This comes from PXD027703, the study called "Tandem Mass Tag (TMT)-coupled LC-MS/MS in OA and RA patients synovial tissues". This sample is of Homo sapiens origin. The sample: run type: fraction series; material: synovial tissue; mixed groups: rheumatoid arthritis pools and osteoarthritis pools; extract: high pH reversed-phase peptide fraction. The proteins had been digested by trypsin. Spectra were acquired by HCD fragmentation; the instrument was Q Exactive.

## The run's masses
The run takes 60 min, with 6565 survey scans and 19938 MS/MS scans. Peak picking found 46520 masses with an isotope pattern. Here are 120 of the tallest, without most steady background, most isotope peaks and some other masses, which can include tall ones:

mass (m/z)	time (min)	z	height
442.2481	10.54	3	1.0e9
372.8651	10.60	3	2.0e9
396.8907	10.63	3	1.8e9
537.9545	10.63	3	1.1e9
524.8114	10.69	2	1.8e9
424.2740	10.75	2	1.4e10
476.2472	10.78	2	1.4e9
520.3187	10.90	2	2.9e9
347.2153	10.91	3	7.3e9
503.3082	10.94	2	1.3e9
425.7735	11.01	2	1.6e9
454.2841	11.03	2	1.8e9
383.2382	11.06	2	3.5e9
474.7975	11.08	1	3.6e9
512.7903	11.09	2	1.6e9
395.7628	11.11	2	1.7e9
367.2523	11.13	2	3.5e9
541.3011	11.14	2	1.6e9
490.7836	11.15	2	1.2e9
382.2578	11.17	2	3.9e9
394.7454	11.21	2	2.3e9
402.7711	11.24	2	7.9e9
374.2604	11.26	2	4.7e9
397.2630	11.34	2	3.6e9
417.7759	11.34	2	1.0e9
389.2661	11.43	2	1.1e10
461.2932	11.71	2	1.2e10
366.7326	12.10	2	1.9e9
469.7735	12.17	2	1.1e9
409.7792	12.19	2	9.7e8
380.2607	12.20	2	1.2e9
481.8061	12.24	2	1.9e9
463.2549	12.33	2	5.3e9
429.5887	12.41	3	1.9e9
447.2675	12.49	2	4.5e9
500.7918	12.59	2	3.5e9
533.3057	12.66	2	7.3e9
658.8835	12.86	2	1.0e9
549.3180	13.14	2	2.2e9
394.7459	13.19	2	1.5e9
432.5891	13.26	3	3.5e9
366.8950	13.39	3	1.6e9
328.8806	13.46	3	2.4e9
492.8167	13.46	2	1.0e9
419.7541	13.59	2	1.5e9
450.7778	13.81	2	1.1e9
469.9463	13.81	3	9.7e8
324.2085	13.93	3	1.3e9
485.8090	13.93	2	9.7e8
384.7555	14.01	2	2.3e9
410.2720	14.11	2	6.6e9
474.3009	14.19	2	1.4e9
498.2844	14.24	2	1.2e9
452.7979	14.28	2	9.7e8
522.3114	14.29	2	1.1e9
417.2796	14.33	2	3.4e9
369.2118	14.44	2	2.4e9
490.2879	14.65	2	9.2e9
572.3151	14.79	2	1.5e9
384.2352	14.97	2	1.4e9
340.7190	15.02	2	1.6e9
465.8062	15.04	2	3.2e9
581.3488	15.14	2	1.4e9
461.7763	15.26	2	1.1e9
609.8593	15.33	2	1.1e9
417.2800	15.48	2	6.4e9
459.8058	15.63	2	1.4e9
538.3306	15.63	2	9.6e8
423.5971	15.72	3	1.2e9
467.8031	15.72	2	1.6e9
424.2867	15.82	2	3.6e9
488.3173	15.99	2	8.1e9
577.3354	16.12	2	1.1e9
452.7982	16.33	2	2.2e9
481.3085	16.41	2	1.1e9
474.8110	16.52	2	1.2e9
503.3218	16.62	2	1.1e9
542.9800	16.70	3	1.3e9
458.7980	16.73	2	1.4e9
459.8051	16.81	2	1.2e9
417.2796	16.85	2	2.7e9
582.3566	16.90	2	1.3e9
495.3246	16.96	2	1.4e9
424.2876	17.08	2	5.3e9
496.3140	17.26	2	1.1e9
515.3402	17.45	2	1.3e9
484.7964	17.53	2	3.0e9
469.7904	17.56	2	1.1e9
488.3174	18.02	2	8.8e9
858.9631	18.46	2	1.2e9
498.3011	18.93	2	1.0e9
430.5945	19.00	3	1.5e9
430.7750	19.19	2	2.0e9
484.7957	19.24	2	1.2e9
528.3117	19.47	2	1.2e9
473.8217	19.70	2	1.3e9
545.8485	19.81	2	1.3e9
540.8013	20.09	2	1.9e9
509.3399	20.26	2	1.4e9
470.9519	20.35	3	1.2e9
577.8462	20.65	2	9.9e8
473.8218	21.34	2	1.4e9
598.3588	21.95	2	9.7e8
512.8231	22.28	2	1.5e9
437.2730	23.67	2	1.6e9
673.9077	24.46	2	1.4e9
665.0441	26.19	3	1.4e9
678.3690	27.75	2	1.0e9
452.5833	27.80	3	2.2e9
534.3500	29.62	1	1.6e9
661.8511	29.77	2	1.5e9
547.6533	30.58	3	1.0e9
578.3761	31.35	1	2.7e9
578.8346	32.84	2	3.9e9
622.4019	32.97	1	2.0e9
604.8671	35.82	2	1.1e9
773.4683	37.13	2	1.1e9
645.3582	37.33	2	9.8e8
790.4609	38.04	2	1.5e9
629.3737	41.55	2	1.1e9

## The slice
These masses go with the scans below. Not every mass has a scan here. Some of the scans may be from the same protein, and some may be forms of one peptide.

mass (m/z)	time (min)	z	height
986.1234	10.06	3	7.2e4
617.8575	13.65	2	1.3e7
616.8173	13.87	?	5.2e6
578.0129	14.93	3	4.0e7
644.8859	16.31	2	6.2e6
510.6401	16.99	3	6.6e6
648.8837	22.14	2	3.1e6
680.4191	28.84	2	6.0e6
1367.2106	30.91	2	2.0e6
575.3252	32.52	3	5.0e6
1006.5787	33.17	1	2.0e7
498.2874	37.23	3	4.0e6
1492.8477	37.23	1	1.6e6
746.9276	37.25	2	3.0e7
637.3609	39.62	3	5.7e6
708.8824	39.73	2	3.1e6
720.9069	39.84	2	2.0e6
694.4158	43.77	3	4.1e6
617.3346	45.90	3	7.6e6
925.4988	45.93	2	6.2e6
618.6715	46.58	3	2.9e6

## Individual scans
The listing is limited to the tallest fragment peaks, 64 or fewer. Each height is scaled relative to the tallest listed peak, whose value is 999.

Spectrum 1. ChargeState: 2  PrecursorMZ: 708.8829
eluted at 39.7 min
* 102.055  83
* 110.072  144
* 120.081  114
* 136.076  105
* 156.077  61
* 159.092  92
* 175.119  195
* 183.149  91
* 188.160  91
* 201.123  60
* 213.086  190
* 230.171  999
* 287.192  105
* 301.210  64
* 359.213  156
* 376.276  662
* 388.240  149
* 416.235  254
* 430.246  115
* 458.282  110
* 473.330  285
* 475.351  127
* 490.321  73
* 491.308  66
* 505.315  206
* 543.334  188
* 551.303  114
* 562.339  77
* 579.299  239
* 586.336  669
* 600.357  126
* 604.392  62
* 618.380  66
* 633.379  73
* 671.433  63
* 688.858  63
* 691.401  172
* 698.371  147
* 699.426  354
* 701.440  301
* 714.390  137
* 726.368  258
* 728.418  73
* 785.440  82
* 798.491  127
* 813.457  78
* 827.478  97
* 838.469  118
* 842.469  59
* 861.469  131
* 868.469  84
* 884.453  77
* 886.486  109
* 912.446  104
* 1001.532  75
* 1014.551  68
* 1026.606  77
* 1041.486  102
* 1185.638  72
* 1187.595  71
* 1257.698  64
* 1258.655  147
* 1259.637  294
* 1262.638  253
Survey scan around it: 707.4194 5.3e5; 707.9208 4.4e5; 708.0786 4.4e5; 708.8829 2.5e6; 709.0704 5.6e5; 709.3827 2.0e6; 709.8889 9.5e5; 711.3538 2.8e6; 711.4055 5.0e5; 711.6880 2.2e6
First choice: (+229.16)-GEYFWEK(+229.16) (very strong, 99%)
Source protein: von Willebrand factor (VWF, P04275)
Peak assignments: 102.055 = imm. E | 120.081 = imm. F | 136.076 = imm. Y | 159.092 = imm. W | 230.171 = cleaved tag | 287.192 = b1 | 376.276 = y1 | 388.240 = a2 | 416.235 = b2 | 505.315 = y2 | 551.303 = a3 | 579.299 = b3 | 691.401 = y3 | 698.371 = a4 | 726.368 = b4 | 838.469 = y4 | 884.453 = a5 | 912.446 = b5 | 1001.532 = y5 | 1041.486 = b6

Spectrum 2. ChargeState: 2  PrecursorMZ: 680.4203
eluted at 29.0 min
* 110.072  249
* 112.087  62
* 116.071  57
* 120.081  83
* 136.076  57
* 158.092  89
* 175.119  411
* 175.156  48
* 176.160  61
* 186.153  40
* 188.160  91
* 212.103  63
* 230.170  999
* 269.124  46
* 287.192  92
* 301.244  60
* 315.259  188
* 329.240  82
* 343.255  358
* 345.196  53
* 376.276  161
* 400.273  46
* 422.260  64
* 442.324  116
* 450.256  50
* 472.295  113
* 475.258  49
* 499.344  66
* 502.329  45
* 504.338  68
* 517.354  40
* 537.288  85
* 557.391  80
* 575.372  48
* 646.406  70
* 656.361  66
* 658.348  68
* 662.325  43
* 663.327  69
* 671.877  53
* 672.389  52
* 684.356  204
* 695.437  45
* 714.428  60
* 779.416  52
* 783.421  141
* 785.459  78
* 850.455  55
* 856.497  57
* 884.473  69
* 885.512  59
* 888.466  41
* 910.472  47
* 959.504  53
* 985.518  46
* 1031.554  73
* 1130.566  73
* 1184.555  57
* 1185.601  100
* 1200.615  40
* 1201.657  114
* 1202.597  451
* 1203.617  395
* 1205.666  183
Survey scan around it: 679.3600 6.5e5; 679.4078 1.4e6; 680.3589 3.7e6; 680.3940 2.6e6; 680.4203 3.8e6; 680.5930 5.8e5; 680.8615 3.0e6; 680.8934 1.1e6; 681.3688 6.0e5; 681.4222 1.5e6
First choice: (+229.16)-LELEAAQK(+229.16) (very strong, 99%)
Source protein: Importin subunit beta-1 (KPNB1, Q14974)
Peak assignments: 230.170 = cleaved tag | 315.259 = a1 | 343.255 = b1 | 376.276 = y1 | 472.295 = b2 | 504.338 = y2 | 557.391 = a3 | 575.372 = y3 | 646.406 = y4 | 714.428 = b4 | 785.459 = b5 | 856.497 = b6
Looks chimeric with: (+229.16)-GYSFVTTAER (2+), giving 175.119 = y1 | 450.256 = b2 | 537.288 = b3 | 684.356 = b4 | 783.421 = b5 | 884.473 = b6 | 985.518 = b7 | 1185.601 = b9

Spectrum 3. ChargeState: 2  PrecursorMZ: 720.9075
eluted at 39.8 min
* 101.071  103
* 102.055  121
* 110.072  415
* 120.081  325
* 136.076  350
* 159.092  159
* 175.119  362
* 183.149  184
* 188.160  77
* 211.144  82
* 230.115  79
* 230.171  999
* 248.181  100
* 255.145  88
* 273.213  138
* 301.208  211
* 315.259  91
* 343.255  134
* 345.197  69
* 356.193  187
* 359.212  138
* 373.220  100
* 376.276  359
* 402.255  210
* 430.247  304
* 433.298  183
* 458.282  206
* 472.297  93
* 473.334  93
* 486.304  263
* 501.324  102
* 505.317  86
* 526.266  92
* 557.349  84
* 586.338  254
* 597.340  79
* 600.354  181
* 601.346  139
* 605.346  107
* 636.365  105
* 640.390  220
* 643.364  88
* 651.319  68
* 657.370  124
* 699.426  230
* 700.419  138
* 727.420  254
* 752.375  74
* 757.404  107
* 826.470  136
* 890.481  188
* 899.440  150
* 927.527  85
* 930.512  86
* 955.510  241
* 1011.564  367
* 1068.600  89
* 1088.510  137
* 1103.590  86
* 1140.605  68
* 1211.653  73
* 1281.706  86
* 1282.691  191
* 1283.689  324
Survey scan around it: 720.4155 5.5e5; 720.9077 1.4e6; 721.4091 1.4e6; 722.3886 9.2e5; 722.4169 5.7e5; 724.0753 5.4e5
First choice: (+229.16)-AEPIWELPTR (very strong, 99%)
Source protein: FH1/FH2 domain-containing protein 1 (FHOD1, Q9Y613)
Peak assignments: 102.055 = imm. E | 159.092 = imm. W | 175.119 = y1 | 230.171 = cleaved tag | 273.213 = a1 | 301.208 = b1 | 356.193 = y3-NH3 | 373.220 = y3 | 402.255 = a2 | 430.247 = b2 | 486.304 = y4 | 526.266 = int(EPIW) | 597.340 = y5-H2O | 640.390 = b4 | 826.470 = b5 | 955.510 = b6 | 1011.564 = y8 | 1068.600 = b7 | 1140.605 = y9

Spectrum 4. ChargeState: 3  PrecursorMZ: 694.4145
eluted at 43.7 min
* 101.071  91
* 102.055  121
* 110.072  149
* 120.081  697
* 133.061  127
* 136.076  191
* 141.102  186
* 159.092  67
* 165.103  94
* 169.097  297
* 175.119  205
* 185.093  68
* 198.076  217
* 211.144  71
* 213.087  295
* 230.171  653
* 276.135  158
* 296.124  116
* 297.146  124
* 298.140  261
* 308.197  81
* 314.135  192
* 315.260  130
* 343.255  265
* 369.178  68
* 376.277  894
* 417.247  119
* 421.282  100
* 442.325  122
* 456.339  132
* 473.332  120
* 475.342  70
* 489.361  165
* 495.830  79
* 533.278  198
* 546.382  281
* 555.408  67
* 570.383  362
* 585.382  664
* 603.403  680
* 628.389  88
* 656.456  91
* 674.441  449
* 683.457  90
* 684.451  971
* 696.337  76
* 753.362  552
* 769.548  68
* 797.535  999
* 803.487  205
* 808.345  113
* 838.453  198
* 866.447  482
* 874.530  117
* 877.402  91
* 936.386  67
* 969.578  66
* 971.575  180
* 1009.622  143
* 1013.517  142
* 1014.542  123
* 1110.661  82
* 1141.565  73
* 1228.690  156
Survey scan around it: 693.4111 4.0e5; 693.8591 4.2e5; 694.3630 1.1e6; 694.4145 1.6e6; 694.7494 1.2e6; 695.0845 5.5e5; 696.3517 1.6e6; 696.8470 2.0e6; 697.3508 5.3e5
First choice: (+229.16)-IIEVIPDTPAEAGGLK(+229.16) (very strong, 99%)
Source protein: Serine protease HTRA1 (HTRA1, Q92743)
Peak assignments: 102.055 = imm. E | 141.102 = int(PA-CO) | 169.097 = int(PA) | 185.093 = int(PD-CO) | 211.144 = int(IP) | 213.087 = int(PD) | 230.171 = cleaved tag | 296.124 = int(PDT-H2O) | 298.140 = int(PAE) | 314.135 = int(PDT) | 315.260 = a1 | 343.255 = b1 | 369.178 = int(PAEA) | 376.277 = y1 | 456.339 = b2 | 489.361 = y2 | 546.382 = y3 | 585.382 = b3 | 603.403 = y4 | 656.456 = a4 | 674.441 = y5 | 684.451 = b4 | 797.535 = b5 | 803.487 = y6 | 874.530 = y7 | 971.575 = y8 | 1009.622 = b7 | 1110.661 = b8

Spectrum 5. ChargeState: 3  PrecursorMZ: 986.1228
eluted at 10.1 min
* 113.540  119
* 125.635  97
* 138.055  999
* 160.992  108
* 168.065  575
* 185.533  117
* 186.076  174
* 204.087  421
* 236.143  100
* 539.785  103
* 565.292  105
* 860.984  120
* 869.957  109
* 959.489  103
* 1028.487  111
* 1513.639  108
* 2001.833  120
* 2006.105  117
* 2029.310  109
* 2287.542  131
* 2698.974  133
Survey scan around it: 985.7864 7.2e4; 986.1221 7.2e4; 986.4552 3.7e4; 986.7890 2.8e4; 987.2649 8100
First choice: unidentified

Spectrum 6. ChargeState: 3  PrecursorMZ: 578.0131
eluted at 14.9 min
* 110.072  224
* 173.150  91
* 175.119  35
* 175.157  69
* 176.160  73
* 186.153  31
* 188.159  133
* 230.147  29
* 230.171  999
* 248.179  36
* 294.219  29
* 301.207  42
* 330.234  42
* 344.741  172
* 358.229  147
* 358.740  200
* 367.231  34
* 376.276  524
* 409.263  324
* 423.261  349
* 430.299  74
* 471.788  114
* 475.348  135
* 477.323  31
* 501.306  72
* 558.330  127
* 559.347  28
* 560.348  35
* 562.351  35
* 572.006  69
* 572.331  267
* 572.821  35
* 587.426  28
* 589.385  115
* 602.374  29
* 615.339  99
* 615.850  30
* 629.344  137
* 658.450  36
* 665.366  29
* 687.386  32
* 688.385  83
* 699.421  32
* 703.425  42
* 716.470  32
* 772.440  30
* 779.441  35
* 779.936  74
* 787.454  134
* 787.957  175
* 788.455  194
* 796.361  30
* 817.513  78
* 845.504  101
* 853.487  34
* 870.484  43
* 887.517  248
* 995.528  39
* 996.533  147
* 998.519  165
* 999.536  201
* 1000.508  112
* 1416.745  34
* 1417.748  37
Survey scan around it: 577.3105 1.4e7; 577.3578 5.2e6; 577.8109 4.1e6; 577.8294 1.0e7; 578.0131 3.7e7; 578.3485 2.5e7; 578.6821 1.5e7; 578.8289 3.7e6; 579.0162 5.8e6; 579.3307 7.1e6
First choice: (+229.16)-K(+229.16)EEPSNNVK(+229.16) (very strong, 99%)
Source protein: Importin subunit beta-1 (KPNB1, Q14974)
Peak assignments: 230.171 = cleaved tag | 294.219 = b1²⁺ | 358.740 = b2²⁺ | 376.276 = y1 | 423.261 = b3²⁺ | 471.788 = b4²⁺ | 475.348 = y2 | 572.006 = parent-H2O³⁺ | 572.331 = b6²⁺ | 587.426 = b1 | 589.385 = y3 | 629.344 = b7²⁺ | 703.425 = y4 | 716.470 = b2 | 772.440 = y5-H2O | 817.513 = a3 | 845.504 = b3 | 870.484 = y6-NH3 | 887.517 = y6 | 999.536 = y7-NH3

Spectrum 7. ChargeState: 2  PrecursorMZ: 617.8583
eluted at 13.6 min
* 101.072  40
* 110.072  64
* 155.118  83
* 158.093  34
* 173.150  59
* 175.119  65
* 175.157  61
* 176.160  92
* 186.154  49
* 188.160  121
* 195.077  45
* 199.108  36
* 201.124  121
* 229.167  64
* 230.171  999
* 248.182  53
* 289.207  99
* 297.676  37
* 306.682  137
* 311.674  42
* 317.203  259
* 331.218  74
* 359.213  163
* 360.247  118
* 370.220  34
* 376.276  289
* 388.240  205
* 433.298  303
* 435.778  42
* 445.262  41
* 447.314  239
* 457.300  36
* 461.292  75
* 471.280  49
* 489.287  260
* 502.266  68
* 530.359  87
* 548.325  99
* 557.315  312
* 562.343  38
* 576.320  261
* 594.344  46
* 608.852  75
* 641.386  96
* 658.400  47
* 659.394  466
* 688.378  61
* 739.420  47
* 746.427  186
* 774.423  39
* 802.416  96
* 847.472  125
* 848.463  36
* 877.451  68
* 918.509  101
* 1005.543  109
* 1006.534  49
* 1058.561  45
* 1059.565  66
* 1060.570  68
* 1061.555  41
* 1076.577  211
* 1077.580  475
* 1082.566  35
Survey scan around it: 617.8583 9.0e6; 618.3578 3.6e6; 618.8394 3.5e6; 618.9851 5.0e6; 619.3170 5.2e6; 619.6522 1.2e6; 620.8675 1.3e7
First choice: (+229.16)-SATSPEGK(+229.16) (very strong, 99%)
Source protein: Elongation factor 2 (EEF2, P13639)
Peak assignments: 230.171 = cleaved tag | 289.207 = a1 | 317.203 = b1 | 360.247 = a2 | 376.276 = y1 | 388.240 = b2 | 433.298 = y2 | 461.292 = a3 | 471.280 = b3-H2O | 489.287 = b3 | 548.325 = a4 | 562.343 = y3 | 576.320 = b4 | 608.852 = parent-H2O²⁺ | 641.386 = y4-H2O | 659.394 = y4 | 746.427 = y5 | 774.423 = a6 | 802.416 = b6 | 847.472 = y6 | 918.509 = y7

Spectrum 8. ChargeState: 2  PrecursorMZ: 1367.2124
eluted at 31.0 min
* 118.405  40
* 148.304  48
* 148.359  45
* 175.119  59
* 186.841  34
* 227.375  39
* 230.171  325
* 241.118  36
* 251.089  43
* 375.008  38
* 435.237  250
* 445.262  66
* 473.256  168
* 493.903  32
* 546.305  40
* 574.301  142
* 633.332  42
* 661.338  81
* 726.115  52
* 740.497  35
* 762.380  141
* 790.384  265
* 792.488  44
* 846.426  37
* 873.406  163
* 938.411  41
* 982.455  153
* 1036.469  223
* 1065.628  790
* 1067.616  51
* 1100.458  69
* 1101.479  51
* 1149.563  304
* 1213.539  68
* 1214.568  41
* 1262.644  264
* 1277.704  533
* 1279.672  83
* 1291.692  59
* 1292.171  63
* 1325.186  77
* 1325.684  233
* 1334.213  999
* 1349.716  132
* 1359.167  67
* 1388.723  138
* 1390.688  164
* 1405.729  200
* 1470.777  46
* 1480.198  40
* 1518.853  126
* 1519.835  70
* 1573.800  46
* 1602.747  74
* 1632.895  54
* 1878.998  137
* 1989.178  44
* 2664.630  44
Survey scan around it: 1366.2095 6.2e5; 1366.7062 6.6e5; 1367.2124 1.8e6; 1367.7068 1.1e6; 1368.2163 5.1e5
First choice: no reliable match
Some peaks fit a peptide that may have been co-isolated: (+229.16)-GGETSEM(+15.99)YLIQPDSSVK(+229.16)PYR (2+), giving 175.119 = y1 | 435.237 = y3 | 473.256 = b3 | 574.301 = b4 | 661.338 = b5 | 790.384 = b6 | 792.488 = y4 | 1065.628 = y7 | 1277.704 = y9 | 1518.853 = y11

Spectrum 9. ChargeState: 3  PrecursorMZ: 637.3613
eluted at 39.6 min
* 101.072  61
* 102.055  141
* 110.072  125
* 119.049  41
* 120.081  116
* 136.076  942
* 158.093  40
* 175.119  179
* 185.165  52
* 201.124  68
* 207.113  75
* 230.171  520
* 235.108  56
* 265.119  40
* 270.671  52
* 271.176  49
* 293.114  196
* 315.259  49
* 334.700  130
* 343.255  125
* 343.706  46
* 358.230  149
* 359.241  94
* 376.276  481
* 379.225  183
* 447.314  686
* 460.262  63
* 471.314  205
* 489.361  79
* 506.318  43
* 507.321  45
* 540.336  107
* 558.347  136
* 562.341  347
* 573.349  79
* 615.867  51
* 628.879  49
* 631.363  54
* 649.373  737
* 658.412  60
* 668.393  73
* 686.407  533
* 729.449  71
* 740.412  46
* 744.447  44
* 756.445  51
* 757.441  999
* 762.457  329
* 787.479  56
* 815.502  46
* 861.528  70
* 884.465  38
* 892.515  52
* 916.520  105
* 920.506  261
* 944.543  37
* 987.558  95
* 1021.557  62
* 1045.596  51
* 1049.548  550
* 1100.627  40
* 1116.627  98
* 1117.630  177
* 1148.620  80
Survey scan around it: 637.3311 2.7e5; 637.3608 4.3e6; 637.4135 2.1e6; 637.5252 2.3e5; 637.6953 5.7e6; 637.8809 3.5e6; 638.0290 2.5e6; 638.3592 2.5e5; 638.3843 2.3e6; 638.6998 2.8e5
First choice: (+229.16)-QISQAYEVLSDAK(+229.16) (very strong, 99%)
Source protein: DnaJ homolog subfamily A member 1 (DNAJA1, P31689)
Peak assignments: 101.072 = imm. Q | 102.055 = imm. E | 136.076 = imm. Y | 201.124 = int(IS) | 207.113 = int(AY-CO) | 230.171 = cleaved tag | 235.108 = int(AY) | 265.119 = int(YE-CO) | 293.114 = int(YE) | 358.230 = b1 | 376.276 = y1 | 447.314 = y2 | 471.314 = b2 | 540.336 = b3-H2O | 558.347 = b3 | 562.341 = y3 | 631.363 = parent-H2O³⁺ | 649.373 = y4 | 658.412 = a4 | 668.393 = b4-H2O | 686.407 = b4 | 729.449 = a5 | 740.412 = b5-NH3 | 744.447 = y5-H2O | 757.441 = b5 | 762.457 = y5 | 861.528 = y6 | 892.515 = a6 | 920.506 = b6 | 1021.557 = a7 | 1049.548 = b7 | 1148.620 = b8

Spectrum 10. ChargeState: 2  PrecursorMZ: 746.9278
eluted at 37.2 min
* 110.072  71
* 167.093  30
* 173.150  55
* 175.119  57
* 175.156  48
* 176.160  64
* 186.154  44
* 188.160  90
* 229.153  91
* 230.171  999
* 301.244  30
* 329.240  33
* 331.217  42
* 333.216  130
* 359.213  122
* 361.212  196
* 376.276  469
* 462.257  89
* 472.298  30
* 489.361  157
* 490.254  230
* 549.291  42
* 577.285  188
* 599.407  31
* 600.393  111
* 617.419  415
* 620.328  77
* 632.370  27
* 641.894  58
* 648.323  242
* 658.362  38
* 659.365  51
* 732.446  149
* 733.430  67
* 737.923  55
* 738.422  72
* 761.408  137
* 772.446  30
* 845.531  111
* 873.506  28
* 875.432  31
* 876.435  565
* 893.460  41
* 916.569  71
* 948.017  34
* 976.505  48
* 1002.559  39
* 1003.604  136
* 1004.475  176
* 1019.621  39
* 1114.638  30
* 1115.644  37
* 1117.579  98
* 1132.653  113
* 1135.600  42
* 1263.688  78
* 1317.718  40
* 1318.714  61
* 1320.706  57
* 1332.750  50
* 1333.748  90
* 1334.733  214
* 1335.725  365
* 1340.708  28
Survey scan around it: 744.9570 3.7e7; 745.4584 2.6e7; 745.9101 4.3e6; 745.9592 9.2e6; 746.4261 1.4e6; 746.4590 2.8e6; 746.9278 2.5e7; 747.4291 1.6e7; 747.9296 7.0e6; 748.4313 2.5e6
First choice: (+229.16)-MESALDQLK(+229.16) (very strong, 99%)
Source protein: Transaldolase (TALDO1, P37837)
Peak assignments: 230.171 = cleaved tag | 333.216 = a1 | 361.212 = b1 | 376.276 = y1 | 462.257 = a2 | 489.361 = y2 | 490.254 = b2 | 549.291 = a3 | 577.285 = b3 | 599.407 = y3-H2O | 600.393 = y3-NH3 | 617.419 = y3 | 620.328 = a4 | 648.323 = b4 | 732.446 = y4 | 737.923 = parent-H2O²⁺ | 738.422 = parent-H2O²⁺ 13C | 761.408 = b5 | 845.531 = y5 | 876.435 = b6 | 916.569 = y6 | 1003.604 = y7 | 1114.638 = y8-H2O | 1115.644 = y8-H2O 13C | 1117.579 = b8 | 1132.653 = y8

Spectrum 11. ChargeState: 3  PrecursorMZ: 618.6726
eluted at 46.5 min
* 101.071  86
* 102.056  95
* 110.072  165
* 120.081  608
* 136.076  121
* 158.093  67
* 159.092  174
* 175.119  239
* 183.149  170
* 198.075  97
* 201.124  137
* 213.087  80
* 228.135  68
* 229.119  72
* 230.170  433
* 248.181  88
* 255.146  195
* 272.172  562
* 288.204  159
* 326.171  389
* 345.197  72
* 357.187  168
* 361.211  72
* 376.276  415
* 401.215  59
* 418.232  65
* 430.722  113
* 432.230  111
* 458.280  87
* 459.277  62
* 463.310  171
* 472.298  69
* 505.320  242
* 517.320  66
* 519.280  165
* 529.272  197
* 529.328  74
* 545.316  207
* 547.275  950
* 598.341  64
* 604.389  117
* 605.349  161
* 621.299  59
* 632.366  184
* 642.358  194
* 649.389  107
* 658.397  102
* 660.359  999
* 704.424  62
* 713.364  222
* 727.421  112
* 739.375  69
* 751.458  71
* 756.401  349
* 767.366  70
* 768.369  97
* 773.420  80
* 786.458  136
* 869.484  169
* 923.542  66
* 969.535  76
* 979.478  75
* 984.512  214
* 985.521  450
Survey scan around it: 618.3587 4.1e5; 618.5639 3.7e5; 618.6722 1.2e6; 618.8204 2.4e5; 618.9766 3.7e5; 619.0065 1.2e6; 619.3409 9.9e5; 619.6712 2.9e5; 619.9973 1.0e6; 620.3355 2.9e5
First choice: (+229.16)-MGELPLDINIQEPR (very strong, 99%)
Source protein: Sideroflexin-3 (SFXN3, Q9BWM7)
Peak assignments: 101.071 = imm. Q | 102.056 = imm. E | 158.093 = y1-NH3 | 175.119 = y1 | 201.124 = int(LD-CO) | 228.135 = int(IN) | 229.119 = int(LD) | 230.170 = cleaved tag | 255.146 = y2-NH3 | 272.172 = y2 | 326.171 = int(PLD) | 361.211 = b1 | 401.215 = y3 | 418.232 = b2 | 519.280 = a3 | 529.272 = y4 | 547.275 = b3 | 632.366 = a4 | 642.358 = y5 | 660.359 = b4 | 739.375 = y6-NH3 | 756.401 = y6 | 869.484 = y7 | 984.512 = y8 | 985.521 = b7

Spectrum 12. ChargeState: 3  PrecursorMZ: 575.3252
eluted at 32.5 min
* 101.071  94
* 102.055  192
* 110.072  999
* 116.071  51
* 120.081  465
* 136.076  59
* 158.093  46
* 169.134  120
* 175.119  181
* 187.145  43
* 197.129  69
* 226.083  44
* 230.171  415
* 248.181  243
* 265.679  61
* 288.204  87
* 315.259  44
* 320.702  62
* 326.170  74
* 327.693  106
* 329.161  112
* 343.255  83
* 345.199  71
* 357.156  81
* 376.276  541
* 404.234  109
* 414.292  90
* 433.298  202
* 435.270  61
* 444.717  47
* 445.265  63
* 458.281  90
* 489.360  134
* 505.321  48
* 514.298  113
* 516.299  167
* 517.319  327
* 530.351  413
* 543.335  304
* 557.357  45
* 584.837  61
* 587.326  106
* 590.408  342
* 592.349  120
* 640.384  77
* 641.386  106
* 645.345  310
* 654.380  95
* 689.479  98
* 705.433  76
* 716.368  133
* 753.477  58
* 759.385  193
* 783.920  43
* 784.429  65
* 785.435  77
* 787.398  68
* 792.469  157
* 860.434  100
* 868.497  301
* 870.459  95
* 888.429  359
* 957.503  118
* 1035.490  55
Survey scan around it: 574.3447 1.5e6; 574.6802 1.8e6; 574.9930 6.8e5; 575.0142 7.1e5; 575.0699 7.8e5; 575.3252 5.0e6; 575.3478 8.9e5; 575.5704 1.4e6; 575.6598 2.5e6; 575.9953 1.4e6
First choice: (+229.16)-TNAENEFVTIK(+229.16) (strong, 90%)
Source protein: Keratin, type II cytoskeletal 1 (KRT1, P04264) (or a close relative), a common contaminant
Peak assignments: 102.055 = imm. E | 120.081 = imm. F | 230.171 = cleaved tag | 376.276 = y1 | 445.265 = b2 | 489.360 = y2 | 516.299 = b3 | 590.408 = y3 | 645.345 = b4 | 689.479 = y4 | 759.385 = b5 | 860.434 = a6 | 888.429 = b6 | 1035.490 = b7

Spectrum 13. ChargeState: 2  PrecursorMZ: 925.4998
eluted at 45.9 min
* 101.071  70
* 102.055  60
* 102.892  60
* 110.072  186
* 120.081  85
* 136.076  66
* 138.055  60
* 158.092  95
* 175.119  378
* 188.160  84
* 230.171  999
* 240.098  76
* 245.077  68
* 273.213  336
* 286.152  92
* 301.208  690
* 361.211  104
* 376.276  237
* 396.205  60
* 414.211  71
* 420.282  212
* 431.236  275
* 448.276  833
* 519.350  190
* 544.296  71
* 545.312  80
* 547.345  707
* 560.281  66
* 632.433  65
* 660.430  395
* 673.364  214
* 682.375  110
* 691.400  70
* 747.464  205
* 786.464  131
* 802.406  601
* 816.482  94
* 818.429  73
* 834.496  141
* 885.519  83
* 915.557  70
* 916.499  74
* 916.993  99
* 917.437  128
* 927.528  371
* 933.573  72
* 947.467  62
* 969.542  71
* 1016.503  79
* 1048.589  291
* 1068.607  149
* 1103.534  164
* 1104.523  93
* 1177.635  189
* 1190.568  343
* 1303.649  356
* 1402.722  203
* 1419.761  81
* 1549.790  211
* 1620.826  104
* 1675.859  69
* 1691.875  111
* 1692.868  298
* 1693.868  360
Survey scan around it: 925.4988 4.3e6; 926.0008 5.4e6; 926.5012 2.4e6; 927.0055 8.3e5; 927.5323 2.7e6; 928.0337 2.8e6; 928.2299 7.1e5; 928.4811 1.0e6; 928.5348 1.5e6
First choice: (+229.16)-AFVLSSVDELEQQR (very strong, 99%)
Source protein: von Willebrand factor (VWF, P04275)
Peak assignments: 101.071 = imm. Q | 102.055 = imm. E | 120.081 = imm. F | 158.092 = y1-NH3 | 175.119 = y1 | 230.171 = cleaved tag | 245.077 = int(DE) | 273.213 = a1 | 286.152 = y2-NH3 | 301.208 = b1 | 414.211 = y3-NH3 | 420.282 = a2 | 431.236 = y3 | 448.276 = b2 | 519.350 = a3 | 547.345 = b3 | 560.281 = y4 | 632.433 = a4 | 660.430 = b4 | 673.364 = y5 | 747.464 = b5 | 802.406 = y6 | 816.482 = b6-H2O | 834.496 = b6 | 915.557 = b7-H2O | 916.499 = parent-H2O²⁺ | 916.993 = parent-NH3²⁺ | 917.437 = y7 | 1016.503 = y8 | 1048.589 = b8 | 1103.534 = y9 | 1177.635 = b9 | 1190.568 = y10 | 1303.649 = y11 | 1402.722 = y12 | 1419.761 = b11 | 1549.790 = y13

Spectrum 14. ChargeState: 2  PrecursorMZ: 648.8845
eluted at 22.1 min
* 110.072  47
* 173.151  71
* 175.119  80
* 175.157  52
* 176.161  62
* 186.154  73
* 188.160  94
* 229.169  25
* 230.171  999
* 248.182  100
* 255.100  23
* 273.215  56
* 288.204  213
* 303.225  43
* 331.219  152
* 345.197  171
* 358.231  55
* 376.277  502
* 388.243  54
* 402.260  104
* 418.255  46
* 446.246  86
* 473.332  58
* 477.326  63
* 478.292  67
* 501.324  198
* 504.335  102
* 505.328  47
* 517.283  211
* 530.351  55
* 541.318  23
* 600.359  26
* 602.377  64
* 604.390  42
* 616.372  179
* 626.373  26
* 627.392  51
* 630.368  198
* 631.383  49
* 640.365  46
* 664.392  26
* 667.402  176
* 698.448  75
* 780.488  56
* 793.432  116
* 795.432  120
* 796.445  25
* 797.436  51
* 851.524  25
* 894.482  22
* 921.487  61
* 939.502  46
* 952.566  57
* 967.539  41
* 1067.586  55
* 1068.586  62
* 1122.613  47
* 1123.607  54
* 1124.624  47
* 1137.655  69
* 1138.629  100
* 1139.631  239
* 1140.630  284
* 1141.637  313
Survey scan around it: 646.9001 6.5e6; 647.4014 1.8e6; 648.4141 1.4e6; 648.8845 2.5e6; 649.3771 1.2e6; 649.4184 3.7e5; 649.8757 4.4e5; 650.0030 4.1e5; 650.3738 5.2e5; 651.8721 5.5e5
First choice: (+229.16)-DTAIYQK(+229.16) (very strong, 99%)
Source protein: Microtubule-associated protein 1A (MAP1A, P78559)
Peak assignments: 230.171 = cleaved tag | 345.197 = b1 | 376.277 = y1 | 418.255 = a2 | 446.246 = b2 | 504.335 = y2 | 517.283 = b3 | 602.377 = a4 | 630.368 = b4 | 640.365 = parent-NH3²⁺ | 667.402 = y3 | 780.488 = y4 | 793.432 = b5 | 851.524 = y5 | 921.487 = b6 | 952.566 = y6

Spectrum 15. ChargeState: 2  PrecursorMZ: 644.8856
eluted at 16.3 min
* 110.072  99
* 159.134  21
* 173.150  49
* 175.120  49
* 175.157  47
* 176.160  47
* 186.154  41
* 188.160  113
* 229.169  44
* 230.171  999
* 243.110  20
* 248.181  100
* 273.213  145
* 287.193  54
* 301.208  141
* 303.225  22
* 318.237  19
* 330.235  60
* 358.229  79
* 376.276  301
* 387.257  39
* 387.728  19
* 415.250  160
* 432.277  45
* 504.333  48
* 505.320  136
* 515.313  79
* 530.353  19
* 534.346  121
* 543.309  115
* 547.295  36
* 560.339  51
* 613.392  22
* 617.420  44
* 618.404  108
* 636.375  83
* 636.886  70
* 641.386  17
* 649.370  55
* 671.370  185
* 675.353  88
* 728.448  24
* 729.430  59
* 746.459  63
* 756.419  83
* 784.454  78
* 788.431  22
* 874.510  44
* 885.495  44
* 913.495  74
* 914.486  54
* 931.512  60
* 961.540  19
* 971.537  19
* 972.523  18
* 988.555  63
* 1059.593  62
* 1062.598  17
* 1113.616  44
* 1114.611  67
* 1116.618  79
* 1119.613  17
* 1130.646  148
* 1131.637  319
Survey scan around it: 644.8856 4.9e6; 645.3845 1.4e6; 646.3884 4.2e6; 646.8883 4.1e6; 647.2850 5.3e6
First choice: (+229.16)-ANQQLEK(+229.16) (very strong, 99%)
Source protein: Ras GTPase-activating-like protein IQGAP2 (IQGAP2, Q13576)
Peak assignments: 230.171 = cleaved tag | 273.213 = a1 | 301.208 = b1 | 376.276 = y1 | 387.257 = a2 | 415.250 = b2 | 505.320 = y2 | 515.313 = a3 | 543.309 = b3 | 618.404 = y3 | 636.375 = parent-NH3²⁺ | 671.370 = b4 | 728.448 = y4-H2O | 729.430 = y4-NH3 | 746.459 = y4 | 784.454 = b5 | 874.510 = y5 | 885.495 = a6 | 913.495 = b6 | 971.537 = y6-NH3 | 988.555 = y6

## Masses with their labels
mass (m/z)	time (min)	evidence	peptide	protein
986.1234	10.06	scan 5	not assigned	-
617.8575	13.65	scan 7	(+229.16)-SATSPEGK(+229.16)	EEF2
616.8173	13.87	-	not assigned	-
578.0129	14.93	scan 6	(+229.16)-K(+229.16)EEPSNNVK(+229.16)	KPNB1
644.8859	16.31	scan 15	(+229.16)-ANQQLEK(+229.16)	IQGAP2
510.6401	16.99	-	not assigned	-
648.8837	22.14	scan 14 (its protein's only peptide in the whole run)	(+229.16)-DTAIYQK(+229.16)	MAP1A (rests on one peptide)
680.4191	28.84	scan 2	(+229.16)-LELEAAQK(+229.16)	KPNB1
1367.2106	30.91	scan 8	not assigned	-
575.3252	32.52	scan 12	(+229.16)-TNAENEFVTIK(+229.16)	KRT1 (or a close relative), a contaminant
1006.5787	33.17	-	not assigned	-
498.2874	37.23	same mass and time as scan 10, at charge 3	(+229.16)-MESALDQLK(+229.16)	TALDO1
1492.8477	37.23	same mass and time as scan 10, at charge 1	(+229.16)-MESALDQLK(+229.16)	TALDO1
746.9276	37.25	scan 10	(+229.16)-MESALDQLK(+229.16)	TALDO1
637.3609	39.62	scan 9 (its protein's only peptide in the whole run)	(+229.16)-QISQAYEVLSDAK(+229.16)	DNAJA1 (rests on one peptide)
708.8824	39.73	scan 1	(+229.16)-GEYFWEK(+229.16)	VWF
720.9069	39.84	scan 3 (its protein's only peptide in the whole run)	(+229.16)-AEPIWELPTR	FHOD1 (rests on one peptide)
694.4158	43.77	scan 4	(+229.16)-IIEVIPDTPAEAGGLK(+229.16)	HTRA1
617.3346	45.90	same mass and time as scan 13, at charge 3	(+229.16)-AFVLSSVDELEQQR	VWF
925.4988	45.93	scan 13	(+229.16)-AFVLSSVDELEQQR	VWF
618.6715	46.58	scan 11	(+229.16)-MGELPLDINIQEPR	SFXN3

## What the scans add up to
- Scans 1 and 13: 2 peptides of von Willebrand factor (VWF, P04275). These scans cover residues 1437-1450 and 2682-2688 of its 2813 residues.
- Scans 2 and 6: 2 peptides of Importin subunit beta-1 (KPNB1, Q14974). These scans cover residues 16-23 and 183-191 of its 876 residues.